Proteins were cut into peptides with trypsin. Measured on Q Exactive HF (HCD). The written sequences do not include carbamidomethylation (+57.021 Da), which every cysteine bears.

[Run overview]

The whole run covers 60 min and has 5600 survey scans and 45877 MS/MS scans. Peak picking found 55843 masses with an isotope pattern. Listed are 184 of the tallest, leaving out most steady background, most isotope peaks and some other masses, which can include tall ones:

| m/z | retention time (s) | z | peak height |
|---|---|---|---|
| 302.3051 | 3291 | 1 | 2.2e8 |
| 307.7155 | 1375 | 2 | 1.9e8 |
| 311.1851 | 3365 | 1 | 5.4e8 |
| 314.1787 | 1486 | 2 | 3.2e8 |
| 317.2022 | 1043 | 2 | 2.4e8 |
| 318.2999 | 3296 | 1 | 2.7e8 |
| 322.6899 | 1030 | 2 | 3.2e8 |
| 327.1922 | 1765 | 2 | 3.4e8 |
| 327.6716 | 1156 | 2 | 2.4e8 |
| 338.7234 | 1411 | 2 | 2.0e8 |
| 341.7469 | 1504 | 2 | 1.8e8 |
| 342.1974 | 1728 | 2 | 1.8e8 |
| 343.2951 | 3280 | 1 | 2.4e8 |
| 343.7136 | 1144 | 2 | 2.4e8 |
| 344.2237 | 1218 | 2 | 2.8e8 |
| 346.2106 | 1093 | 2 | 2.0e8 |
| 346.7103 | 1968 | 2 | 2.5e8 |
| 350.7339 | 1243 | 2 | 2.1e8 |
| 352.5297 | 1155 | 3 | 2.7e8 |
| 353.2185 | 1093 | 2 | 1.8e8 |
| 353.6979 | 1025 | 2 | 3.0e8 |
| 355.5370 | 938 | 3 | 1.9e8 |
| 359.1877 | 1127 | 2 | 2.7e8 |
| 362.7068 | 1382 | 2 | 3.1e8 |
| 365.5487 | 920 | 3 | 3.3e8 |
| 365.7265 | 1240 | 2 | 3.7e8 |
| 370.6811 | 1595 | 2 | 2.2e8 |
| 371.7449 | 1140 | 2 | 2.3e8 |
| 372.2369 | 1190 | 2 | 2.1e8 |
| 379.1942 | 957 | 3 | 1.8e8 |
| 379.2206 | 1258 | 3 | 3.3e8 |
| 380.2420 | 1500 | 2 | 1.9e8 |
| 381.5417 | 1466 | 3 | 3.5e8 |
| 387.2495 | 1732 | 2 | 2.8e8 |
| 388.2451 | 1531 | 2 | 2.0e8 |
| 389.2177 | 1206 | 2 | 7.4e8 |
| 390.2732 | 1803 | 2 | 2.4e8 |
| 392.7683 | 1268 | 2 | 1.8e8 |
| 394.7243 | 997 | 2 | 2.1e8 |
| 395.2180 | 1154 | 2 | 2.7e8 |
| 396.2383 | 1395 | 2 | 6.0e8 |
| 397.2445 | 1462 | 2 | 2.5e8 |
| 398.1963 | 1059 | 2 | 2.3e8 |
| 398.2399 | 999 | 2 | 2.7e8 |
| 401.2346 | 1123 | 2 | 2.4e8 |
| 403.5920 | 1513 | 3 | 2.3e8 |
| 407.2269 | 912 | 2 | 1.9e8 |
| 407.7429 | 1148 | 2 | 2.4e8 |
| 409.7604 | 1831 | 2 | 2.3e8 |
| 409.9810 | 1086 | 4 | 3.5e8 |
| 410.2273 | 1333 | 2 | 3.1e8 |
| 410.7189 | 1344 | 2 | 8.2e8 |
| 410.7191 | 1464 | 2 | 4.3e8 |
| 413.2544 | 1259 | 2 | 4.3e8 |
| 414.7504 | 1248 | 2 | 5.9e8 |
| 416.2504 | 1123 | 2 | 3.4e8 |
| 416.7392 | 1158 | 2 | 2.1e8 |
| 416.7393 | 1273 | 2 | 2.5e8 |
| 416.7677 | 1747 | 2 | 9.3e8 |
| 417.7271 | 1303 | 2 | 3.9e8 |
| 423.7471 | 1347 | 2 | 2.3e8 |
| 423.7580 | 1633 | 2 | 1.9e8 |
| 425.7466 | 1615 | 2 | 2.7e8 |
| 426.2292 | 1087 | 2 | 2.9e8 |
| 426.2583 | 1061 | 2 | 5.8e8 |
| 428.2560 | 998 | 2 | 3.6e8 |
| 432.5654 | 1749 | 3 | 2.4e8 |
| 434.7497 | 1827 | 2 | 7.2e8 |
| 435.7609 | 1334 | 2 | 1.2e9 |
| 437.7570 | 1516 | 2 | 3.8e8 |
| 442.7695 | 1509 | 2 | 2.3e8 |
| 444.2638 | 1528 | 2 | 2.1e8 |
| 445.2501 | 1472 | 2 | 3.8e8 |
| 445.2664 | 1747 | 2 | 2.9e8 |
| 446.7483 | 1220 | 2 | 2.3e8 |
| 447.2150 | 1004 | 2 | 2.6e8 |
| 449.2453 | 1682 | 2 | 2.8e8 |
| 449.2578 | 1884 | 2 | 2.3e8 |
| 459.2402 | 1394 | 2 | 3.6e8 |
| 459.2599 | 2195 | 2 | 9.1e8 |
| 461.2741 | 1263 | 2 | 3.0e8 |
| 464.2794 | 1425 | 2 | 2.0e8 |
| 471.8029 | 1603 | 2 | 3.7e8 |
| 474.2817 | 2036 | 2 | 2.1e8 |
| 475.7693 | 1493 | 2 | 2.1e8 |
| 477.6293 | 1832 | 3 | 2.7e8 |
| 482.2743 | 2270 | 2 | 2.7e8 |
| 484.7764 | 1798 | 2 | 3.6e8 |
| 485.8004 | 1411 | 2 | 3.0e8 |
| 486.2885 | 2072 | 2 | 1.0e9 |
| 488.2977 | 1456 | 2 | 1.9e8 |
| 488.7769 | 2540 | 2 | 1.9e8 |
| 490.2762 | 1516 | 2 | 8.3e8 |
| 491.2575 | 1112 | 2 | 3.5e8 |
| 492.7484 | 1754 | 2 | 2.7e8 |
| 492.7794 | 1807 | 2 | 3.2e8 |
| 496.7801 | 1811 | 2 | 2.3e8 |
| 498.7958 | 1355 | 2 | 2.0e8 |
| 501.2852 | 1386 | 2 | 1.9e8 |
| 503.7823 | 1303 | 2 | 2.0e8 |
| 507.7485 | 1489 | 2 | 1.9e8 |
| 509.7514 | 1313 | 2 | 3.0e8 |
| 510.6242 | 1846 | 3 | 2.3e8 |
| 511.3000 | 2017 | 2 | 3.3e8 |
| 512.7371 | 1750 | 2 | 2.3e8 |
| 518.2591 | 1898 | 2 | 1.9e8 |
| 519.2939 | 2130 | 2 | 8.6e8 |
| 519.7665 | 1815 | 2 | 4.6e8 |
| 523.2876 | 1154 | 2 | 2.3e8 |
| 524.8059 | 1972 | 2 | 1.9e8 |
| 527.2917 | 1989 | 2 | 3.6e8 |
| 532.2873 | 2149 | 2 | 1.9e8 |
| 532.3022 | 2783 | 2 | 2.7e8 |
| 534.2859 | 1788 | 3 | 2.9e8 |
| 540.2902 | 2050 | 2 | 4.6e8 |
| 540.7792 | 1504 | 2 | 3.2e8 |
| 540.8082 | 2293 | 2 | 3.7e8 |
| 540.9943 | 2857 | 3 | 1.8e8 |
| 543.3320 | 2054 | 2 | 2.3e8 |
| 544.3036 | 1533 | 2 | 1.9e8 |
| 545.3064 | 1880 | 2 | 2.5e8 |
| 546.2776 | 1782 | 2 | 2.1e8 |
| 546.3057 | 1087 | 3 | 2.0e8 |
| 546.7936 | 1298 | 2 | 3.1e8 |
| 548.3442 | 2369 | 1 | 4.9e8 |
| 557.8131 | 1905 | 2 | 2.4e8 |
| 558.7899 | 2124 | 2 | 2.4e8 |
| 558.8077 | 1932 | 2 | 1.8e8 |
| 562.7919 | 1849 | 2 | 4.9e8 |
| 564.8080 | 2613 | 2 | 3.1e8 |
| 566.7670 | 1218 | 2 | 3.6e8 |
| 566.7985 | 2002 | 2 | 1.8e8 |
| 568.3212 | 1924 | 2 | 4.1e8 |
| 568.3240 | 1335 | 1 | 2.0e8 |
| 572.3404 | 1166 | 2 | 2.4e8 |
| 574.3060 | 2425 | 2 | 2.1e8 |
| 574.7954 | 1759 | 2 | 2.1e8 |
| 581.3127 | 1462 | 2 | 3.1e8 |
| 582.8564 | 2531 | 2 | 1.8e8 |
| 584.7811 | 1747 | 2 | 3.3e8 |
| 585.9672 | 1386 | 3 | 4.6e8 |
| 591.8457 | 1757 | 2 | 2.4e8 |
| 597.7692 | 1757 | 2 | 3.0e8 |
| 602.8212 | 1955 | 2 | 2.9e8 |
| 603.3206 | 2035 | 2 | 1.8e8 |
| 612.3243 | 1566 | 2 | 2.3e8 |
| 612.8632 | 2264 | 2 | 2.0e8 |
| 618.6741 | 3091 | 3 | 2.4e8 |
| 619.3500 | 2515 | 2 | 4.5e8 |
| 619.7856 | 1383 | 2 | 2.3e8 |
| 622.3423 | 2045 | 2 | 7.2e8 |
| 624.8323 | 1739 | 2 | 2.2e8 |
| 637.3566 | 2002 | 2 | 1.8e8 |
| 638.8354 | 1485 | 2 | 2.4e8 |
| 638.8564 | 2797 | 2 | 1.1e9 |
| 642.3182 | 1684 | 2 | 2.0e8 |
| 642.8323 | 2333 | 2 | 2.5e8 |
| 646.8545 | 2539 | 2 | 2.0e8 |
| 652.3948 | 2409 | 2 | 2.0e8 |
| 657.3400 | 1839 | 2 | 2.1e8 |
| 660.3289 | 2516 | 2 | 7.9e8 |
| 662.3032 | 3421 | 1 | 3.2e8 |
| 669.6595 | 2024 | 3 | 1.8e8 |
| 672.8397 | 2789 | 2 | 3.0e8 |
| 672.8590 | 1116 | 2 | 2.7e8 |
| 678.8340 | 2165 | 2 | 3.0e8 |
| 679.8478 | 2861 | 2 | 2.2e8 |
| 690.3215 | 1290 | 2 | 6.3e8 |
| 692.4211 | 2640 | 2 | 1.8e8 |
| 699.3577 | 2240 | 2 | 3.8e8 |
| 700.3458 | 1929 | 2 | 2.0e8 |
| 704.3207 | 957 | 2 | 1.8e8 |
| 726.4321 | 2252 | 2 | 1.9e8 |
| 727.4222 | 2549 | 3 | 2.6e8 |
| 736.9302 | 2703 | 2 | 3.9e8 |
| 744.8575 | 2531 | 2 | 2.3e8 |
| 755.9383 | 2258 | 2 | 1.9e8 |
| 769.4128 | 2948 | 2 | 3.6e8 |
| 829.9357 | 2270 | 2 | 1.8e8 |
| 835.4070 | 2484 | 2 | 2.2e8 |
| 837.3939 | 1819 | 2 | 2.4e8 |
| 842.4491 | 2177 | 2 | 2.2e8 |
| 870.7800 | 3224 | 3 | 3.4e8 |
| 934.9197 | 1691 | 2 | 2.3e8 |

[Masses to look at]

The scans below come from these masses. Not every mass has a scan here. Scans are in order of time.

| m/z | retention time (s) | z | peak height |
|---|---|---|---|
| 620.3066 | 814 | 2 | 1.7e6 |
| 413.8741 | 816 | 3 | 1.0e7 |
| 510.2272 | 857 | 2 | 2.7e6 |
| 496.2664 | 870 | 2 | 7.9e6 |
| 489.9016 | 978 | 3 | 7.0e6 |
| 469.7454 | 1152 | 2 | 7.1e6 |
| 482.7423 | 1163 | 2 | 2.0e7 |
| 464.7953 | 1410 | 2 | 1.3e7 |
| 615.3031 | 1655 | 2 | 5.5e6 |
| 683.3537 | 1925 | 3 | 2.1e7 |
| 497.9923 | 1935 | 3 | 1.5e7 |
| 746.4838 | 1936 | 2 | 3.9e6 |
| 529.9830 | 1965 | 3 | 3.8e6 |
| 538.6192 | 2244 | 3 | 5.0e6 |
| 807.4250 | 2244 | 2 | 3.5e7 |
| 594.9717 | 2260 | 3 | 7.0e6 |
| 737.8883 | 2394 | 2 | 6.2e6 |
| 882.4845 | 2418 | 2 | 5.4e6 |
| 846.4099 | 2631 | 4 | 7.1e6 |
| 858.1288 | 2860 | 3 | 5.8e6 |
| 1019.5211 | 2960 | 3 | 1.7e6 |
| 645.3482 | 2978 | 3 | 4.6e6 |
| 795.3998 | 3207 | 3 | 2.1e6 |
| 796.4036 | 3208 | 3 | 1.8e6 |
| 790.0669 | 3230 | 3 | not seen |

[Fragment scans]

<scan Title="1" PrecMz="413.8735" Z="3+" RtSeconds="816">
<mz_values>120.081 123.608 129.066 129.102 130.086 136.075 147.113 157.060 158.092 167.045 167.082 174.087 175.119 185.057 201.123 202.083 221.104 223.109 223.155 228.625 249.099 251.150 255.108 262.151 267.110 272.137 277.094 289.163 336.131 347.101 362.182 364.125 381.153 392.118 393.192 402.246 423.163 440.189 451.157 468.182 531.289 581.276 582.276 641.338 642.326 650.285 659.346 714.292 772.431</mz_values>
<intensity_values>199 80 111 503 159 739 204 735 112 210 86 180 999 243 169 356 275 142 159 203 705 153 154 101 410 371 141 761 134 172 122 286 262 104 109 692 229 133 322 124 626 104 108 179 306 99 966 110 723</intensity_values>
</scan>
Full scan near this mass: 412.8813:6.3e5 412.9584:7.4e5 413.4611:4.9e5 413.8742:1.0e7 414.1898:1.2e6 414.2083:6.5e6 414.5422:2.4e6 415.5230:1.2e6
Assignments: y1 +R 175.119, y2 +N 289.163, y3 +L 402.246, y4 +E 531.289, y5 +Q 659.346, y6 +I 772.431, b2 +SN 202.083, b4 +EH 468.182, y1-NH3 158.092, y2-NH3 272.137, y5-H2O 641.338, y5-NH3 642.326, b2-NH3 185.057, b4-NH3 451.157, a2 174.087, a4 440.189, internal-HI-CO 223.155, internal-EH-H2O 249.099, internal-HI 251.150, internal-EH 267.110, internal-NEH 381.153
Putative peptide: SNEHIQELNR - near certain

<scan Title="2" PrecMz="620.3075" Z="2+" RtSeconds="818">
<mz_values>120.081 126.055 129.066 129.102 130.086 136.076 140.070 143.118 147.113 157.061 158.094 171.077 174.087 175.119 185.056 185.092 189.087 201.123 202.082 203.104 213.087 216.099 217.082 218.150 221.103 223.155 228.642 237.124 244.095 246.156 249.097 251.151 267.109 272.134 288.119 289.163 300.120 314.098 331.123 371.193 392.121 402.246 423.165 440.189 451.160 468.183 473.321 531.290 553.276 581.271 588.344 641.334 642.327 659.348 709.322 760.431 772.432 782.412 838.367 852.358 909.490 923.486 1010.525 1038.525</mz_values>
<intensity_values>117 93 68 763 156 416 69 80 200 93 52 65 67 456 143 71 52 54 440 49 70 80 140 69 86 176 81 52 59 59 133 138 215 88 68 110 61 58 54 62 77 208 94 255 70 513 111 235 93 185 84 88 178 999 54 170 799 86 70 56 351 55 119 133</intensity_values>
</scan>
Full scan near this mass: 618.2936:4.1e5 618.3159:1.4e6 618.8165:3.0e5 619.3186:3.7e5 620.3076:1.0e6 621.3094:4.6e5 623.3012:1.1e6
The same neutral mass as scan 1, in a different charge state and at about the same time. Recurring here: that scan's b2, b4, y1, y2, y3, y4, y5 and y6.
Assignments: y1 +R 175.119, y2 +N 289.163, y3 +L 402.246, y4 +E 531.290, y5 +Q 659.348, y6 +I 772.432, y7 +H 909.490, y8 +E 1038.525, b2 +SN 202.082, b3 +E 331.123, b4 +H 468.183, b5 +I 581.271, b6 +Q 709.322, b7 +E 838.367, y1-NH3 158.094, y2-NH3 272.134, y5-H2O 641.334, b2-NH3 185.056, b3-NH3 314.098, b4-NH3 451.160, a2 174.087, a4 440.189, a5 553.276, internal-NE-CO 216.099, internal-HI-CO 223.155, internal-NE 244.095, internal-EH-H2O 249.097, internal-HI 251.151, internal-EH 267.109, internal-IQE 371.193
Putative peptide: SNEHIQELNR - near certain

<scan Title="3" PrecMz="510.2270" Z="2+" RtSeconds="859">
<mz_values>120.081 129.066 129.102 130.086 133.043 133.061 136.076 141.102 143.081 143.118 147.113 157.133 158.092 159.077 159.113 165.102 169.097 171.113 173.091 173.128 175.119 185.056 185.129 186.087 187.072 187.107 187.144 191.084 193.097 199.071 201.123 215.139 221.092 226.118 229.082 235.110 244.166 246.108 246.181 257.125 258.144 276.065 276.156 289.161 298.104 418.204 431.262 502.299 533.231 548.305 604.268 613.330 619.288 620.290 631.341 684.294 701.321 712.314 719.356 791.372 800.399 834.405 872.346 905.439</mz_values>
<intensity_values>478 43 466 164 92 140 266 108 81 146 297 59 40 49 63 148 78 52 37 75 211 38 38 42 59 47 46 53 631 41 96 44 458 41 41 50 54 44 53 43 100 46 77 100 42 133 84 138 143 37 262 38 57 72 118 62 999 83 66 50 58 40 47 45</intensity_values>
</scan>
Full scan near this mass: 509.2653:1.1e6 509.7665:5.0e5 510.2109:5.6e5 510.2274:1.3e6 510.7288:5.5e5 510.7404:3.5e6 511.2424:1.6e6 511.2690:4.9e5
Assignments: y1 +K 147.113, y2 +V 246.181, y5 +GGA 431.262, y6 +A 502.299, y7 +E 631.341, y8 +C 791.372, b2 +(+42.01)-AD 229.082, y1-H2O 129.102, y1-NH3 130.086, y7-H2O 613.330, immonium C(cam) 133.043
Putative peptide: (+42.01)-ADCEAGGAVK - very likely
Probably co-isolated: GYVPADENR, charge 2, m/z 510.74; its peaks: y1 175.119, b2 221.092, y2 289.161, y3 418.204, y4 533.231, y5 604.268, y6 701.321

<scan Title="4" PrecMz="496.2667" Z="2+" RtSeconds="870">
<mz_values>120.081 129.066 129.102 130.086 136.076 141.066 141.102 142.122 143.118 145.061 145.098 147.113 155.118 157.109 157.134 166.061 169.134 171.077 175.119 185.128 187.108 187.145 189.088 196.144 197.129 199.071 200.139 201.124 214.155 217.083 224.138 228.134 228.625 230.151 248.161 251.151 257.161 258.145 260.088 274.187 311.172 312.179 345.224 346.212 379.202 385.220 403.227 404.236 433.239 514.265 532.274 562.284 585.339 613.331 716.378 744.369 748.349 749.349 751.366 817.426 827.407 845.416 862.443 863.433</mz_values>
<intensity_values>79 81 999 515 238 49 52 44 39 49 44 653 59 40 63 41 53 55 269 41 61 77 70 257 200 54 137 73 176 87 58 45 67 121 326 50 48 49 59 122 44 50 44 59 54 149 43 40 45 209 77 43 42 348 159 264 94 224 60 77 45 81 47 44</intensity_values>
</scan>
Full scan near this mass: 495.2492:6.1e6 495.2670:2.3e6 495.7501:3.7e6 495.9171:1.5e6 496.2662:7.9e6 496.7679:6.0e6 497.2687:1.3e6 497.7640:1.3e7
Assignments: y1 +K 147.113, y2 +T 248.161, y3 +M 379.202, b3 +RID 385.220, b4 +E 514.265, b5 +V 613.331, b6 +M 744.369, b7 +T 845.416, y1-H2O 129.102, y1-NH3 130.086, y2-H2O 230.151, b7-H2O 827.407, a5 585.339, a6 716.378, a7 817.426
Putative peptide: RIDEVMTK - very likely

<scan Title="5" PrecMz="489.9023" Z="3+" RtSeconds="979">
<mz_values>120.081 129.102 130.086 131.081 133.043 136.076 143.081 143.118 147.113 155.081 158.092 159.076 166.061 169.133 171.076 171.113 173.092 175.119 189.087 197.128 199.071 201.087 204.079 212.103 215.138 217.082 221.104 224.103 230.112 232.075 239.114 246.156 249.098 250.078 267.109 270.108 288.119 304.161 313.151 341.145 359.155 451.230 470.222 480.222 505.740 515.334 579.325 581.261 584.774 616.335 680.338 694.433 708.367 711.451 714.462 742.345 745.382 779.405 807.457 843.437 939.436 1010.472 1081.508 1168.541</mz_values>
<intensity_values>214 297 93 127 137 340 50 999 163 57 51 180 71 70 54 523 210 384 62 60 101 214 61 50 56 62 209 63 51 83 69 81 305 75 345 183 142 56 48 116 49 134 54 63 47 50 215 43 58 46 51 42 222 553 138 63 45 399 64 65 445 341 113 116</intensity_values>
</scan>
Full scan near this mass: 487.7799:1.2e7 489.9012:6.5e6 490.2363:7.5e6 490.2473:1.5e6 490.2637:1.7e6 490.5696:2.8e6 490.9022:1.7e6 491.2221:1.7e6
Assignments: y1 +R 175.119, y2 +E 304.161, y3 +F 451.230, y4 +K 579.325, y5 +E 708.367, y6 +A 779.405, y7 +C 939.436, y7^2 470.222, y8 +A 1010.472, y8^2 505.740, y9 +A 1081.508, y10 +S 1168.541, y10^2 584.774, b2 +VA 171.113, y1-NH3 158.092, a2 143.118, internal-SA-CO 131.081, internal-AA 143.081, internal-SA 159.076, internal-AE-CO 173.092, internal-ES-CO 189.087, internal-ES-H2O 199.071, internal-AE 201.087, internal-AC-CO 204.079, internal-SAA-H2O 212.103, internal-ES 217.082, internal-SAA 230.112, internal-AC 232.075, internal-AES-H2O 270.108, internal-AES 288.119, internal-AESA 359.155, immonium F 120.081, immonium C(cam) 133.043
Putative peptide: VAESAACAEKFER - near certain

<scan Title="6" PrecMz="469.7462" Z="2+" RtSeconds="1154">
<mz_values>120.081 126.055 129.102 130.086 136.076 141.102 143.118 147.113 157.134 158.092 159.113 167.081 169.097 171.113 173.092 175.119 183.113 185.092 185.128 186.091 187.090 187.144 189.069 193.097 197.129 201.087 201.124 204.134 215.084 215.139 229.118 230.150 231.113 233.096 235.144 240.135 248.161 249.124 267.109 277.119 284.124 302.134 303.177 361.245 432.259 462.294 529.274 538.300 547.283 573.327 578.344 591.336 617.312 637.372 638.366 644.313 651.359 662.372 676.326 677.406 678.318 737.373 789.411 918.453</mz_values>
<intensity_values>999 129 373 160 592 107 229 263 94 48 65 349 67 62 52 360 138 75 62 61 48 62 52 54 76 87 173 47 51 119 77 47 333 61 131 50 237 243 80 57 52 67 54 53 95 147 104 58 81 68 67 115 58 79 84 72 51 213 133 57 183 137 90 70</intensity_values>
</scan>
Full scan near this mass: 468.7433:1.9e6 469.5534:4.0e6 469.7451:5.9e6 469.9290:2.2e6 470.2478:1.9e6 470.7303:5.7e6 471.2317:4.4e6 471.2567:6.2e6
Assignments: y1 +K 147.113, y2 +T 248.161, y3 +I 361.245, y4 +T 462.294, y5 +E 591.336, y6 +A 662.372, b2 +EF 277.119, y1-H2O 129.102, y1-NH3 130.086, y2-H2O 230.150, y5-H2O 573.327, a2 249.124, internal-AET-H2O 284.124, internal-AET 302.134, immonium F 120.081
Putative peptide: EFAETITK - near certain
Probably co-isolated: EMEVELEDERK, charge 3, m/z 469.56; its peaks: y3 432.259, y4 547.283, y5 676.326, y6 789.411, y7 918.453

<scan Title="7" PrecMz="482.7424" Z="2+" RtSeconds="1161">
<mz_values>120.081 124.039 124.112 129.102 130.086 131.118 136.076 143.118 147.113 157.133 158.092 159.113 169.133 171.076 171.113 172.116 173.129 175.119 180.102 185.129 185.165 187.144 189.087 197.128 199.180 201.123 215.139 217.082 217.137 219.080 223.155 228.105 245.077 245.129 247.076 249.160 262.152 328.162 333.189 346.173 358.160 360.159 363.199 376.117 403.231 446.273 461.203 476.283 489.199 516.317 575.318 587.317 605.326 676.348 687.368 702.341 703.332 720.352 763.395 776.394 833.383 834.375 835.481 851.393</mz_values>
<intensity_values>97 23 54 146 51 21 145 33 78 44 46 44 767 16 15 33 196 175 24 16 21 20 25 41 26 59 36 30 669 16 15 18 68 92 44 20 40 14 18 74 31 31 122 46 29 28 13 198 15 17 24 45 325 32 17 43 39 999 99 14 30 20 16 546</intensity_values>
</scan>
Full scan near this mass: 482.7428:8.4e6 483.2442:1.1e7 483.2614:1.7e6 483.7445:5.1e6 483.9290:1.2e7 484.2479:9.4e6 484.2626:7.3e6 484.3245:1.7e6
Assignments: y1 +R 175.119, y2 +S 262.152, y3 +T 363.199, y4 +I 476.283, y5 +E 605.326, y6 +D 720.352, y7 +M 851.393, b2 +IM 245.129, b3 +D 360.159, b4 +E 489.199, b6 +IT 703.332, y1-NH3 158.092, y3-NH3 346.173, y5-H2O 587.317, y6-H2O 702.341, y7-H2O 833.383, a2 217.137, internal-TS-H2O 171.076, internal-IT-CO 187.144, internal-TS 189.087, internal-IT-H2O 197.128, internal-IT 215.139, internal-DE-CO 217.082, internal-MD-CO 219.080, internal-DE 245.077, internal-MD 247.076, internal-DEI 358.160, internal-MDE 376.117
Putative peptide: IMDEITSR - near certain

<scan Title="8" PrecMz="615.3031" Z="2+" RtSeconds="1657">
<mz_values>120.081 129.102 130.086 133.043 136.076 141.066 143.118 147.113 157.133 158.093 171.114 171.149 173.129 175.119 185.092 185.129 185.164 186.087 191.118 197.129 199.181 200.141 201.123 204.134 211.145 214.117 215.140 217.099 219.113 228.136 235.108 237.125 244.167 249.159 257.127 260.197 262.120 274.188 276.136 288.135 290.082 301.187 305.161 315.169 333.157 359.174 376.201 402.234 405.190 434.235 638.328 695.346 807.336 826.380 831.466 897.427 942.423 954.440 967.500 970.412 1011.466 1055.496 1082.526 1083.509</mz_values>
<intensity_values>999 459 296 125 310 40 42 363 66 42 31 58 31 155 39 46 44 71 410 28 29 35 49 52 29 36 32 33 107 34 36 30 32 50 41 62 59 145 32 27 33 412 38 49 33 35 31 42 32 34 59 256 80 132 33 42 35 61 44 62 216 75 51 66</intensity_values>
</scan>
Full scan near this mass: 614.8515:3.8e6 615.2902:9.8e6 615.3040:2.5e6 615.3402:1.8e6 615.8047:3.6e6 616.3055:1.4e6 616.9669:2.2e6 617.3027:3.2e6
Assignments: y1 +K 147.113, y2 +L 260.197, y7 967.500, y8 +D 1082.526, b6 807.336, b7 +Y 970.412, b8 +L 1083.509, y1-H2O 129.102, y1-NH3 130.086, a2 235.108, a8 1055.496, immonium F 120.081, immonium C(cam) 133.043, immonium Y 136.076
Putative peptide: FDCIRDYLK - toss-up; alternatively FDCVREYLK - long shot
Different peptides fit this precursor.

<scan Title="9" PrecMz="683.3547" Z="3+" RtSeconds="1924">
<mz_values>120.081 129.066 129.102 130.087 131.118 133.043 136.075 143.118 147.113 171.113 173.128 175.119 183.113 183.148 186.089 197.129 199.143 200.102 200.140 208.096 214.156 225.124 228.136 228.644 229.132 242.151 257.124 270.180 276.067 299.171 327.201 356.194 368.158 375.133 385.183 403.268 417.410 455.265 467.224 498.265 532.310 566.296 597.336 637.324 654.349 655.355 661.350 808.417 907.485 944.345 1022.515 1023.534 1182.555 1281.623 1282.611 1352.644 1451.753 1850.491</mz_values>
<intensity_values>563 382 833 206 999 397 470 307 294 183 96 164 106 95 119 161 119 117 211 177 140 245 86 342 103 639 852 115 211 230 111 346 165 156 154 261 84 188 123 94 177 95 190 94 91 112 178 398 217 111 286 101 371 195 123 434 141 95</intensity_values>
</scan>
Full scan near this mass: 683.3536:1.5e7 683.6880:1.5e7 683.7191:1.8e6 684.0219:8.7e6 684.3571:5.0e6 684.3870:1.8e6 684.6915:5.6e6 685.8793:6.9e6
Assignments: y1 +K 147.113, y4 +GAK 403.268, y5 +E 532.310, y6 +E 661.350, y7 +F 808.417, y8 +V 907.485, y9 +D 1022.515, y10 +C 1182.555, y11 +V 1281.623, y12 +A 1352.644, b2 +IQ 242.151, b3 +G 299.171, b5 +AQ 498.265, b6 +V 597.336, y1-H2O 129.102, y1-NH3 130.087, b2-NH3 225.124, a2 214.156, internal-QGA 257.124, internal-VVA 270.180, internal-QVV 327.201, internal-GAQV 356.194, internal-VCD 375.133, internal-QGAQ 385.183, immonium F 120.081, immonium C(cam) 133.043
Putative peptide: IQGAQVVAVCDVFEEGAKK - near certain

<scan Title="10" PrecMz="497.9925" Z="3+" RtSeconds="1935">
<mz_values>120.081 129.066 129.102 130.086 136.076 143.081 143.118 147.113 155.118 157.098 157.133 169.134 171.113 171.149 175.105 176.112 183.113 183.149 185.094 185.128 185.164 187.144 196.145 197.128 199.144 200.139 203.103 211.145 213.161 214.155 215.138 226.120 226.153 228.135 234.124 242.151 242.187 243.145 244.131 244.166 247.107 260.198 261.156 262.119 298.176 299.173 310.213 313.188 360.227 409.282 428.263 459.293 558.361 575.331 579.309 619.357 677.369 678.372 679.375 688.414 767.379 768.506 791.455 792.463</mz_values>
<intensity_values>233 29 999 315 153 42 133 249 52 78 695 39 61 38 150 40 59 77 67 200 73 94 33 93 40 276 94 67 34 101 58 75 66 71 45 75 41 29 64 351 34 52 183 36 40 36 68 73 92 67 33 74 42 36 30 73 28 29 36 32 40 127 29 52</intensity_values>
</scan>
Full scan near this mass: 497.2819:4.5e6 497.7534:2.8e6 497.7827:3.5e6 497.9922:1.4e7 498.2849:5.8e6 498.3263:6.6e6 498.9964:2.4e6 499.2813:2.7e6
Assignments: y1 +K 147.113, y2 +N 261.156, y3 +V 360.227, y4 +V 459.293, y5 +V 558.361, y7 +PI 768.506, b2 +AL 185.128, b3 +Q 313.188, y1-H2O 129.102, y1-NH3 130.086, y2-H2O 243.145, y2-NH3 244.131, a2 157.133, internal-QIG 299.173, internal-PIV 310.213, internal-PIVV 409.282
Putative peptide: ALQIGLKPIVVVNK - near certain

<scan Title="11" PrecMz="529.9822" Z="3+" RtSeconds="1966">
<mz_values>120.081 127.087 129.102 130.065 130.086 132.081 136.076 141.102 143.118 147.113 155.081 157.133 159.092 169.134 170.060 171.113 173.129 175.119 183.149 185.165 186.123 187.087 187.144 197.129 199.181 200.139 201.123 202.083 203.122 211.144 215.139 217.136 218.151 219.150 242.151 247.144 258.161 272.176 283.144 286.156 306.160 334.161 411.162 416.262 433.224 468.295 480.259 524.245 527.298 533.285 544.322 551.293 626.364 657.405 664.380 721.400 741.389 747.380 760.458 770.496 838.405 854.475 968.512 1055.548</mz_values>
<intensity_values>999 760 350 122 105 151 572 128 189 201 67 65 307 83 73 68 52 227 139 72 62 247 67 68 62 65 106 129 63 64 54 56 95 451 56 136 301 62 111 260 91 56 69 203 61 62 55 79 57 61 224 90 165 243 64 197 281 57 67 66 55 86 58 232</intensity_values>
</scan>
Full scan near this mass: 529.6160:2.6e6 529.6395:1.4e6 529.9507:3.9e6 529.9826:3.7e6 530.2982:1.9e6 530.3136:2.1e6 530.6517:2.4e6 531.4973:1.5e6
Assignments: y1 +R 175.119, y4 +GIA 416.262, y5 +Q 544.322, y6 +L 657.405, y7 +I 770.496, b2 +LG 171.113, b5 +HAT 480.259, b6 +A 551.293, b7 +I 664.380, b8 +G 721.400, y5-NH3 527.298, b6-H2O 533.285, a2 143.118
Putative peptide: LGHATAIGPILQGIAR - near certain

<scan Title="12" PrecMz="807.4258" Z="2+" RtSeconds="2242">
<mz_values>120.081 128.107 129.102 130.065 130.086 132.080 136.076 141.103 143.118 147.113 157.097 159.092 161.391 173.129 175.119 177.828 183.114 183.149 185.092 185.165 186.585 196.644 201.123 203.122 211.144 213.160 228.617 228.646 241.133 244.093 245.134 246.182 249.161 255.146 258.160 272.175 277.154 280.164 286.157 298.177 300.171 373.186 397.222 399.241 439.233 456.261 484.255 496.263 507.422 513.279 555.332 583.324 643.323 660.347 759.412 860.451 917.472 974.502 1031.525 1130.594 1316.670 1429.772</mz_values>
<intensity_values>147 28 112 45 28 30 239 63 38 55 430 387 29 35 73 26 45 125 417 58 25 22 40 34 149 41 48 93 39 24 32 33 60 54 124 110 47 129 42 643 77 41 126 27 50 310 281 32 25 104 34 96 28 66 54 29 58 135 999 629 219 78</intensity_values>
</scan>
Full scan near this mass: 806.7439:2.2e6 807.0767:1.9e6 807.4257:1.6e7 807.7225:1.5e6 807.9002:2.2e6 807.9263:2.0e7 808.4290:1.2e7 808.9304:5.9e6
Assignments: y1 +R 175.119, y2 +P 272.175, y4 +PS 456.261, y5 +G 513.279, y6 +F 660.347, y7 +V 759.412, y8 +T 860.451, y9 +G 917.472, y10 +G 974.502, y11 +G 1031.525, y12 +V 1130.594, y13 +W 1316.670, y14 +L 1429.772, b2 +SP 185.092, b3 +L 298.177, b4 +W 484.255, b5 +V 583.324, y2-NH3 255.146, y4-NH3 439.233, y6-NH3 643.323, b3-H2O 280.164, a2 157.097, a5 555.332, internal-TV-CO 173.129, internal-TV-H2O 183.114, internal-PL-CO 183.149, internal-TV 201.123, internal-PL 211.144, internal-WV-CO 258.160, internal-WV 286.157, internal-LW 300.171, internal-PLW 397.222, internal-LWV 399.241, immonium F 120.081, immonium W 159.092
Putative peptide: SPLWVGGGTVFGPSPR - near certain

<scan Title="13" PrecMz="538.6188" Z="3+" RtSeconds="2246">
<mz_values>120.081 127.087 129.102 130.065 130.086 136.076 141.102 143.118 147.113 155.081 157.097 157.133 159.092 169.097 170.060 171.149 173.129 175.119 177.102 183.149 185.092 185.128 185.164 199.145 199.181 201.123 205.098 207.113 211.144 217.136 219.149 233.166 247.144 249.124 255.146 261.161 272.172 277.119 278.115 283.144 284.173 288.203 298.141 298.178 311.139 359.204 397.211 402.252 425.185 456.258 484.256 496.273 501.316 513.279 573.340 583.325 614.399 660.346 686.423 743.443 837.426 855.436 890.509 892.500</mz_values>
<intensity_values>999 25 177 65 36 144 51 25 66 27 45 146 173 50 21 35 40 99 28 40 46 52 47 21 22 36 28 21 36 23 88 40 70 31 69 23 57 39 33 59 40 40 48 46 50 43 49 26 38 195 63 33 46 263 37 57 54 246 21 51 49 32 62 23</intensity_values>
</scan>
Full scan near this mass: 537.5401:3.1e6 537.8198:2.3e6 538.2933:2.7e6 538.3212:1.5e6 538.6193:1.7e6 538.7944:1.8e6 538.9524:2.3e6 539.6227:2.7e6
Same neutral mass as scan 12, at another charge and at about the same time. Recurring here: that scan's b3, b4, b5, y1, y2, y4, y5 and y6.
Assignments: y1 +R 175.119, y2 +P 272.172, y3 +S 359.204, y4 +P 456.258, y5 +G 513.279, y6 +F 660.346, b2 +SP 185.092, b3 +L 298.178, b4 +W 484.256, b5 +V 583.325, b9 855.436, y2-NH3 255.146, b9-H2O 837.426, a2 157.097, internal-GP-CO 127.087, internal-GP 155.081, internal-TV-CO 173.129, internal-FG-CO 177.102, internal-PL-CO 183.149, internal-TV 201.123, internal-FG 205.098, internal-PL 211.144, internal-VF-CO 219.149, internal-VF 247.144, immonium F 120.081, immonium W 159.092
Putative peptide: SPLWVGGGTVFGPSPR - near certain

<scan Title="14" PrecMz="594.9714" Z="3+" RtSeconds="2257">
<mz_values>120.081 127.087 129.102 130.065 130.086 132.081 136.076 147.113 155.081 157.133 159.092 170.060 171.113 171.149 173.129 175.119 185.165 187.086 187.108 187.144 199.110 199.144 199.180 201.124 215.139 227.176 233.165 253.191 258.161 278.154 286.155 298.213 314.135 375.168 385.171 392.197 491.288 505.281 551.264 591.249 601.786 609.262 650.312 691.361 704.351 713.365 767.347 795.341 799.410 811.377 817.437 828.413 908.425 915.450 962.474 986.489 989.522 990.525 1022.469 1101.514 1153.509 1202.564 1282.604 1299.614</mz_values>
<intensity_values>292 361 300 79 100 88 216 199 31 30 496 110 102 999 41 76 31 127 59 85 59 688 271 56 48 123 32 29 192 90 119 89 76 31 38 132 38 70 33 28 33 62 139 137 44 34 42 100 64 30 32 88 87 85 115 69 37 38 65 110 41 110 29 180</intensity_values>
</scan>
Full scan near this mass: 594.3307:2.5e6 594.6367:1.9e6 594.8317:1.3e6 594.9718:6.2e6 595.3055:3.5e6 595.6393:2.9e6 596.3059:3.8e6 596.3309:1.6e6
Assignments: y1 +K 147.113, y2 +M 278.154, y3 +N 392.197, y4 +I 505.281, y5 +W 691.361, y6 +H 828.413, y7 +S 915.450, y8 +A 986.489, y9 +D 1101.514, y9^2 551.264, y10 +T 1202.564, y10^2 601.786, y11 +P 1299.614, y11^2 650.312, b2 +VV 199.144, b3 +V 298.213, y1-H2O 129.102, y1-NH3 130.086, y3-NH3 375.168, a2 171.149, internal-VW-CO 258.161, internal-VW 286.155, internal-PTD 314.135, internal-PTDA 385.171, internal-PTDASH 609.262, immonium W 159.092
Putative peptide: VVVWPTDASHWINMK - near certain

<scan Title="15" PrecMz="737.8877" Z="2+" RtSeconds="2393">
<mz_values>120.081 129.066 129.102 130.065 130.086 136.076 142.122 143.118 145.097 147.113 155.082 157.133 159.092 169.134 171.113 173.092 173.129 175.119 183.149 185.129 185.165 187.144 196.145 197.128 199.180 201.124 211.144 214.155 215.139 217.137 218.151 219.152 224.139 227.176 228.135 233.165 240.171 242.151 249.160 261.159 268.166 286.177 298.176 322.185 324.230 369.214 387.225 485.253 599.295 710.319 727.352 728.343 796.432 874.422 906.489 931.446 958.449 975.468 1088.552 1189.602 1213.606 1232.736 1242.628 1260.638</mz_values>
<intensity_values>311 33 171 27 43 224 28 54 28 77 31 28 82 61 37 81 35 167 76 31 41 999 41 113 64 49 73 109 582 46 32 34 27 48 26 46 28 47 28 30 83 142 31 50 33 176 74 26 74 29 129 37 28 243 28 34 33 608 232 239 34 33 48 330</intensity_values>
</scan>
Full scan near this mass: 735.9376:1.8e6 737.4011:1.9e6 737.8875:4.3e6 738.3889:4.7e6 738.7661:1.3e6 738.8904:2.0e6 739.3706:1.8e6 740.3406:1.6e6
Assignments: y1 +R 175.119, y2 +F 322.185, y3 +Y 485.253, y4 +N 599.295, y5 +Q 727.352, y6 +F 874.422, y7 +T 975.468, y8 +I 1088.552, y9 +T 1189.602, y10 +A 1260.638, b2 +TL 215.139, b3 +A 286.177, b4 +T 387.225, y5-NH3 710.319, y7-NH3 958.449, y10-H2O 1242.628, b2-H2O 197.128, b3-H2O 268.166, b4-H2O 369.214, a2 187.144, internal-AT-CO 145.097, internal-AT-H2O 155.082, internal-LA-CO 157.133, internal-AT 173.092, internal-LA 185.129, immonium F 120.081, immonium Y 136.076
Putative peptide: TLATITFQNYFR - near certain

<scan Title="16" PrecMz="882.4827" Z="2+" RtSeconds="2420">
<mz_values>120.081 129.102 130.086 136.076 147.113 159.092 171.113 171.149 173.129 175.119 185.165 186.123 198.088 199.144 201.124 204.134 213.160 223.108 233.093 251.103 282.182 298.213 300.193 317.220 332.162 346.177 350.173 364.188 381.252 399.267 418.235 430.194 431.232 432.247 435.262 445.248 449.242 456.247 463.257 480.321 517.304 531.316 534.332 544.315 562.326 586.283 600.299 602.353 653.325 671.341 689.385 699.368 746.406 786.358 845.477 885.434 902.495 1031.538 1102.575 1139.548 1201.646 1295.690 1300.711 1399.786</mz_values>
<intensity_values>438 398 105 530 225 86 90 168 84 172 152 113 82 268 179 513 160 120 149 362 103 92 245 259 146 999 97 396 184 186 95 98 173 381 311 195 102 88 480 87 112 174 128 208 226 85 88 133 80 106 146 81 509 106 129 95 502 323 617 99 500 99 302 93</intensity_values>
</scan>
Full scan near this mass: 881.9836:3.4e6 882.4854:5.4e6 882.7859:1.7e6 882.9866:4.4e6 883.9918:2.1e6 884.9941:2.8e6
Assignments: y1 +K 147.113, y2 +G 204.134, y3 +I 317.220, y4 +D 432.247, y5 +V 531.316, y6 +A 602.353, y7 +S 689.385, y8 +G 746.406, y9 +V 845.477, y10 +G 902.495, y11 +E 1031.538, y12 +A 1102.575, y13 +V 1201.646, y14 +V 1300.711, y15 +V 1399.786, b2 +YS 251.103, b3 +I 364.188, b4 +V 463.257, b5 +V 562.326, y1-H2O 129.102, y1-NH3 130.086, y2-H2O 186.123, y3-NH3 300.193, b2-H2O 233.093, b3-H2O 346.177, b4-H2O 445.248, b5-H2O 544.315, a2 223.108, a4 435.262, a5 534.332, internal-VA 171.113, internal-VV-CO 171.149, internal-SI-CO 173.129, internal-IV-CO 185.165, internal-VV 199.144, internal-SI 201.124, internal-IV 213.160, internal-VVV 298.213, immonium Y 136.076
Putative peptide: YSIVVVAEGVGSAVDIGK with an M+1 precursor - near certain

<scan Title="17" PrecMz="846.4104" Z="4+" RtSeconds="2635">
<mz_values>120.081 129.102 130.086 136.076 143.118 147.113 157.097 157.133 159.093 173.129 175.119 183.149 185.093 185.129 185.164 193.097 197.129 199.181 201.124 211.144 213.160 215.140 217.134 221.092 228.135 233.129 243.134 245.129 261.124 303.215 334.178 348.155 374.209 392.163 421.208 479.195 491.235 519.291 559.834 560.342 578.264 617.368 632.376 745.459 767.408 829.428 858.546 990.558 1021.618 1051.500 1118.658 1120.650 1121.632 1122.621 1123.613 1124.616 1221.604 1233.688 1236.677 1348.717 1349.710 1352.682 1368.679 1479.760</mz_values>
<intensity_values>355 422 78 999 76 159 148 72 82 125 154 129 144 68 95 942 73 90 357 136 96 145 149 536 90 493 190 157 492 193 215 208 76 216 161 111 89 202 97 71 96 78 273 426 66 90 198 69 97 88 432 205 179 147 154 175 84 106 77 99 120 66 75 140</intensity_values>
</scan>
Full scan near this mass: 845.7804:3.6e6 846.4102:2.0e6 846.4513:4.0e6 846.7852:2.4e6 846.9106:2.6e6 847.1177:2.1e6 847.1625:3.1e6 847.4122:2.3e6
Assignments: y1 +K 147.113, y2 +R 303.215, y4 +TD 519.291, y5 +I 632.376, y6 +L 745.459, y7 +I 858.546, y8 +Y 1021.618, y9 +P 1118.658, y9^2 559.834, y10 +D 1233.688, y11 +D 1348.717, y12 +M 1479.760, b2 +GY 221.092, b3 +I 334.178, b4 +S 421.208, y1-H2O 129.102, y1-NH3 130.086, a2 193.097, internal-SP-CO 157.097, internal-IS-CO 173.129, internal-SP 185.093, internal-IT-H2O 197.129, internal-IS 201.124, internal-IT 215.140, internal-PY-CO 233.129, internal-PY 261.124, internal-SPY 348.155, internal-PYI 374.209, internal-PYM 392.163, internal-SPYM 479.195, internal-PYMV 491.235, immonium Y 136.076, y11 13C 1349.710
Putative peptide: GYISPYMVTDTDKMEAVMDDPYILITDRK with an M+2 precursor - near certain

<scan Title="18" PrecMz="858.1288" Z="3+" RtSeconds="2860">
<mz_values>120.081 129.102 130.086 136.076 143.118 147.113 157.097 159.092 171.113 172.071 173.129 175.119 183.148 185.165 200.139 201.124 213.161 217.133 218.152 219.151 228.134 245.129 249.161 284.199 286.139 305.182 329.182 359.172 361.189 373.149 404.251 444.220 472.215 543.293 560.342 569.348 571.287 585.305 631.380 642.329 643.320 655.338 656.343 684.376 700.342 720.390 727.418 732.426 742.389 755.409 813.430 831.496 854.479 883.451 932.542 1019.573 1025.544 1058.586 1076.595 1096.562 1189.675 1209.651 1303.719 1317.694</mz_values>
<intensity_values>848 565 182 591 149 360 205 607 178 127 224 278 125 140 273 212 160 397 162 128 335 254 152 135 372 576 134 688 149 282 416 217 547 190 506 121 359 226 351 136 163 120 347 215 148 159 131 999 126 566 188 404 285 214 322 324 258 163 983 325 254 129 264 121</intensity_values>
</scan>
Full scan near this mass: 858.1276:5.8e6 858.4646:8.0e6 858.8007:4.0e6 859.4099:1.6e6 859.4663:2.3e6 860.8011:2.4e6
Assignments: y1 +K 147.113, y2 +A 218.152, y3 +S 305.182, y4 +V 404.251, y6 +GV 560.342, y7 +A 631.380, y8 +T 732.426, y9 +V 831.496, y10 +T 932.542, y11 +S 1019.573, y12 +G 1076.595, y13 +L 1189.675, y14 +N 1303.719, b2 +VG 157.097, b3 +E 286.139, b4 +W 472.215, b5 +V 571.287, b6 +L 684.376, b7 +A 755.409, b8 +V 854.479, b10 +GN 1025.544, y1-NH3 130.086, y2-H2O 200.139, y2-NH3 201.124, y12-H2O 1058.586, a2 129.102, a5 543.293, a7 727.418, internal-AV-CO 143.118, internal-AV 171.113, internal-GN 172.071, internal-VL-CO 185.165, internal-VL 213.161, internal-PF-CO 217.133, internal-NL 228.134, internal-PF 245.129, internal-VLA 284.199, internal-VTAG 329.182, internal-NPF 359.172, internal-GEW 373.149, immonium F 120.081, immonium W 159.092
Putative peptide: VGEWVLAVGNPFNLGSTVTAGVVSAK - near certain

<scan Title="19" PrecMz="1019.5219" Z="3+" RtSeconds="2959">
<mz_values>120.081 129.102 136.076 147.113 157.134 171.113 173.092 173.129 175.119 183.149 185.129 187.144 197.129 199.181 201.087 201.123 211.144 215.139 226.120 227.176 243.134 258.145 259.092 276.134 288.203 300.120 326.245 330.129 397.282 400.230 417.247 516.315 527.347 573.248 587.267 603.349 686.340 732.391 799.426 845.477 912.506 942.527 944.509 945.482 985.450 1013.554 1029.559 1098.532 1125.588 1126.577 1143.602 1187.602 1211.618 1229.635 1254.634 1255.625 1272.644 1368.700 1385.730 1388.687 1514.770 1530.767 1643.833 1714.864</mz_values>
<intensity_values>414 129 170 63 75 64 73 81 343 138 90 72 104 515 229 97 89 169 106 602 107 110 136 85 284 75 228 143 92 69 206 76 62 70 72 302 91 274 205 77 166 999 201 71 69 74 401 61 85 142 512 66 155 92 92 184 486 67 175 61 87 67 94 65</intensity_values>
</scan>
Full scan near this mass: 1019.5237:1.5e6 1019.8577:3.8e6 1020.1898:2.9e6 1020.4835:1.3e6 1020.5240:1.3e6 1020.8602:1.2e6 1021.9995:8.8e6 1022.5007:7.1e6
Assignments: y1 +R 175.119, y2 +I 288.203, y3 +E 417.247, y4 +V 516.315, y5 +S 603.349, y6 +E 732.391, y7 +I 845.477, y8 +P 942.527, y9 +S 1029.559, y15 1714.864, b2 +LI 227.176, b3 +V 326.245, b4 +A 397.282, y10-H2O 1126.577, y11-H2O 1255.625, y12-H2O 1368.700, a2 199.181, internal-IA-CO 157.134, internal-VA 171.113, internal-PI-CO 183.149, internal-IA 185.129, internal-IT-CO 187.144, internal-IT-H2O 197.129, internal-PI 211.144, internal-IT 215.139, internal-EI 243.134, internal-EE 259.092, internal-DSP 300.120
Putative peptide: LIVAGGEEITEDIAQEIEDSPIESVEIR with an M+2 precursor - near certain

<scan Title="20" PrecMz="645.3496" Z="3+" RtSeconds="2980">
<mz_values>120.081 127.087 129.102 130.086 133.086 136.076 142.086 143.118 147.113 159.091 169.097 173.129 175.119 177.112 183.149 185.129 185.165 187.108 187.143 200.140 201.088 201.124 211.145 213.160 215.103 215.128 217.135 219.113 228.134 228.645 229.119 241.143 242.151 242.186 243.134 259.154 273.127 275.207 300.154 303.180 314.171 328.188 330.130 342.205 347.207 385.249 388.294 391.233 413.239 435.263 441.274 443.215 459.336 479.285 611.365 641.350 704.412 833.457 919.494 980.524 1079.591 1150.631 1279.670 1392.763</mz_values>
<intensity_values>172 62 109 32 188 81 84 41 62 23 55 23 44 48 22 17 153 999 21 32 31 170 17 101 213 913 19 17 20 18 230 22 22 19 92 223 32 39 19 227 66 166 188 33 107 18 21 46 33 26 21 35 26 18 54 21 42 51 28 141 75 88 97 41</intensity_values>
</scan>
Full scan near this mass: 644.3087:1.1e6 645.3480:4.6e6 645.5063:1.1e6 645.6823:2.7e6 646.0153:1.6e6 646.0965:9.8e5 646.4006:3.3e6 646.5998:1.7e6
Assignments: y1 +K 147.113, y2 +K 275.207, y3 +L 388.294, y6 +NMA 704.412, y7 +E 833.457, y8 +F 980.524, y9 +V 1079.591, y10 +A 1150.631, y11 +E 1279.670, y12 +I 1392.763, b2 +DV 215.103, b3 +D 330.130, b4 +L 443.215, y1-H2O 129.102, y1-NH3 130.086, a2 187.108, internal-EAV 300.154, internal-IEA 314.171, internal-VDL 328.188, internal-VIE 342.205, internal-VIEA 413.239, internal-DLVI 441.274, immonium F 120.081
Putative peptide: DVDLVIEAVFENMALKK - near certain

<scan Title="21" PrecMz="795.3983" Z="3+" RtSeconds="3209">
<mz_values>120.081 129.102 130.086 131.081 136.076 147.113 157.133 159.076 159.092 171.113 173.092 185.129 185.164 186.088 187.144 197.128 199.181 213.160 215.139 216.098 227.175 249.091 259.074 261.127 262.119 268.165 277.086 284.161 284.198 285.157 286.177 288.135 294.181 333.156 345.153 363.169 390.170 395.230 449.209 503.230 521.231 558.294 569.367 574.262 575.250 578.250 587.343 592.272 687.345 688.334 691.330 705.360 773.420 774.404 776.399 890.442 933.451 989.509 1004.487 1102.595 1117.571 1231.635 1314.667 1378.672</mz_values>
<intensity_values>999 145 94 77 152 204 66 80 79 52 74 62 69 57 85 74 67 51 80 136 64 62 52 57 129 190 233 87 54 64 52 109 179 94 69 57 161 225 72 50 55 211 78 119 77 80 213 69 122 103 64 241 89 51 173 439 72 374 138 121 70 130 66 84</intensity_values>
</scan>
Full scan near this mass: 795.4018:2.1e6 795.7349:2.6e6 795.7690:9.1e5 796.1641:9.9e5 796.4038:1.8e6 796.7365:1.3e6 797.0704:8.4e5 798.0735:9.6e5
Assignments: y1 +K 147.113, y2 +F 294.181, y3 +T 395.230, y4 +Y 558.294, y6 +AF 776.399, y7 +N 890.442, y8 +V 989.509, y9 +L 1102.595, y10 +E 1231.635, y11 +M(+15.99) 1378.672, b2 +GT 159.076, b5 +FNT 521.231, b6 +A 592.272, b7 +I 705.360, y1-H2O 129.102, y1-NH3 130.086, y11-CH4SO 1314.667, b3-H2O 288.135, b5-H2O 503.230, b6-H2O 574.262, b6-NH3 575.250, b7-H2O 687.345, b7-NH3 688.334, a2 131.081, internal-AI-CO 157.133, internal-TA 173.092, internal-AI 185.129, internal-LV-CO 185.164, internal-NA 186.088, internal-TI-CO 187.144, internal-TI-H2O 197.128, internal-LV 213.160, internal-TI 215.139, internal-NT 216.098, internal-M(+15.99)E-CO 249.091, internal-M(+15.99)E-H2O 259.074, internal-IM(+15.99) 261.127, internal-FN 262.119, internal-TAI-H2O 268.165, internal-M(+15.99)E 277.086, internal-VNA 285.157, internal-TAI 286.177, internal-NAF 333.156, internal-TFN-H2O 345.153, internal-TFN 363.169, internal-IM(+15.99)E 390.170, internal-STIM(+15.99) 449.209, immonium F 120.081, immonium Y 136.076
Putative peptide: GTFNTAISTIM(+15.99)ELVNAFYTFK - near certain

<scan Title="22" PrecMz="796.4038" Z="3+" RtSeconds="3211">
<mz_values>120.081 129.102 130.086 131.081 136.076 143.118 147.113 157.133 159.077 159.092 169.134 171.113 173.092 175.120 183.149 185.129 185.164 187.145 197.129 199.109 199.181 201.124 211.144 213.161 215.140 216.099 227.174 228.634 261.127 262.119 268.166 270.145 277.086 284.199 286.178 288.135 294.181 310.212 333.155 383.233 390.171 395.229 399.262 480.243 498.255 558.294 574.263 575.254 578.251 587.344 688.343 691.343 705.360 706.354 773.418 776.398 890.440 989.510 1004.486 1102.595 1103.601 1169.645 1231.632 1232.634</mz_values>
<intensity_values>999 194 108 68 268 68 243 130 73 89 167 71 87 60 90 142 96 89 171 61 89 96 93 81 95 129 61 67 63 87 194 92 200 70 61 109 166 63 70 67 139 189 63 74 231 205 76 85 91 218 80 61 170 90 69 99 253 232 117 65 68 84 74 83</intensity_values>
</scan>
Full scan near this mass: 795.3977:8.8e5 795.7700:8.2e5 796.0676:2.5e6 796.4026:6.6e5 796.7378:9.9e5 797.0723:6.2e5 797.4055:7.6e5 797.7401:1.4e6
Assignments: y1 +K 147.113, y2 +F 294.181, y3 +T 395.229, y4 +Y 558.294, y6 +AF 776.398, y7 +N 890.440, y8 +V 989.510, y9 +L 1102.595, y10 +E 1231.632, b2 +GT 159.077, b7 705.360, y1-H2O 129.102, y1-NH3 130.086, b3-H2O 288.135, b6-H2O 574.263, a2 131.081, internal-AI-CO 157.133, internal-TA 173.092, internal-AI 185.129, internal-LV-CO 185.164, internal-TI-CO 187.145, internal-TI-H2O 197.129, internal-IS 201.124, internal-LV 213.161, internal-TI 215.140, internal-NT 216.099, internal-IM(+15.99) 261.127, internal-FN 262.119, internal-TAI-H2O 268.166, internal-M(+15.99)E 277.086, internal-TAI 286.178, internal-NAF 333.155, internal-IM(+15.99)E 390.171, immonium F 120.081, immonium Y 136.076, y9 13C 1103.601, y10 13C 1232.634
Putative peptide: GTFNTAISTIM(+15.99)ELVNAFYTFK with an M+3 precursor - near certain

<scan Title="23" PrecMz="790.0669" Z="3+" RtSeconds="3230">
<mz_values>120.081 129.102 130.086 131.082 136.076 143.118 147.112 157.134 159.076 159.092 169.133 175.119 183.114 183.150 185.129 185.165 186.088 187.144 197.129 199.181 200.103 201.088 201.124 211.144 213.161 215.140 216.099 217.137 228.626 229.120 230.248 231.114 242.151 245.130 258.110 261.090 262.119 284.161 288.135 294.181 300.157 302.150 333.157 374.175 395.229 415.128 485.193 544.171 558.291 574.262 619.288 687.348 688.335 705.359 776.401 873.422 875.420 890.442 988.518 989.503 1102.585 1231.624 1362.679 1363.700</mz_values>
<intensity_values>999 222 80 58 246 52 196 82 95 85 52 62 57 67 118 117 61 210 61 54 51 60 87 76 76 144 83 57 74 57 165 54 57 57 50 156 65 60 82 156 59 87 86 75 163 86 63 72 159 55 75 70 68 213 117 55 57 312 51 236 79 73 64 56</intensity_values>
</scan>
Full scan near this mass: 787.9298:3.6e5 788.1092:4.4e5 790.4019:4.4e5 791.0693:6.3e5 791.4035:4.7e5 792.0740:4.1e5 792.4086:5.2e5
Compared with scan 21, this peptide measures about 15.99 Da lighter. The peaks in common include that scan's y2, y3, y4, y6, y7, y8, y9 and y10. Moved by the same mass: scan 21's y11 to 1362.679.
Assignments: y1 +K 147.112, y2 +F 294.181, y3 +T 395.229, y4 +Y 558.291, y6 +AF 776.401, y7 +N 890.442, y8 +V 989.503, y9 +L 1102.585, y10 +E 1231.624, y11 +M 1362.679, b2 +GT 159.076, b7 705.359, y1-H2O 129.102, y1-NH3 130.086, y7-NH3 873.422, b3-H2O 288.135, b6-H2O 574.262, b7-H2O 687.348, b7-NH3 688.335, b9-H2O 875.420, b10-H2O 988.518, a2 131.082, internal-AI-CO 157.134, internal-IS-H2O 183.114, internal-AI 185.129, internal-LV-CO 185.165, internal-NA 186.088, internal-TI-CO 187.144, internal-TI-H2O 197.129, internal-IS 201.124, internal-LV 213.161, internal-TI 215.140, internal-NT 216.099, internal-IM-CO 217.137, internal-IM 245.130, internal-ME 261.090, internal-FN 262.119, internal-NAF 333.157, internal-IME 374.175, immonium F 120.081, immonium Y 136.076
Putative peptide: GTFNTAISTIMELVNAFYTFK - near certain

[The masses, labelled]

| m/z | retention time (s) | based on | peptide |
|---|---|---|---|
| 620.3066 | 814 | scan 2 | SNEHIQELNR |
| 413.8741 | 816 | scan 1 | SNEHIQELNR |
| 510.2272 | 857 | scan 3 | (+42.01)-ADCEAGGAVK |
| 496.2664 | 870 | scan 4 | RIDEVMTK |
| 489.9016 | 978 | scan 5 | VAESAACAEKFER |
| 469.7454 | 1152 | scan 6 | EFAETITK |
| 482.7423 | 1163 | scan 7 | IMDEITSR |
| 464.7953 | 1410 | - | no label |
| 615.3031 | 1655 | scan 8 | FDCIRDYLK (only a guess) |
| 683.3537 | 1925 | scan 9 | IQGAQVVAVCDVFEEGAKK |
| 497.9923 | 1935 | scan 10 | ALQIGLKPIVVVNK |
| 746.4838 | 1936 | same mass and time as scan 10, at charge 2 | ALQIGLKPIVVVNK |
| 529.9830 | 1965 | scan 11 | LGHATAIGPILQGIAR |
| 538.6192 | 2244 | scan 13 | SPLWVGGGTVFGPSPR |
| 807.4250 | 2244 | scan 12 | SPLWVGGGTVFGPSPR |
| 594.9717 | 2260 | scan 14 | VVVWPTDASHWINMK |
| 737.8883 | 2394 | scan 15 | TLATITFQNYFR |
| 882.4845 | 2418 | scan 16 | YSIVVVAEGVGSAVDIGK with an M+1 precursor |
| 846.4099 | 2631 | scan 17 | GYISPYMVTDTDKMEAVMDDPYILITDRK with an M+2 precursor |
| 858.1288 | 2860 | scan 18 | VGEWVLAVGNPFNLGSTVTAGVVSAK |
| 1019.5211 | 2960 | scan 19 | LIVAGGEEITEDIAQEIEDSPIESVEIR with an M+2 precursor |
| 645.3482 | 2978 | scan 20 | DVDLVIEAVFENMALKK |
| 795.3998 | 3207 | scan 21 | GTFNTAISTIM(+15.99)ELVNAFYTFK |
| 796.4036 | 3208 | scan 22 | GTFNTAISTIM(+15.99)ELVNAFYTFK with an M+3 precursor |
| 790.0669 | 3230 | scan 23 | GTFNTAISTIMELVNAFYTFK |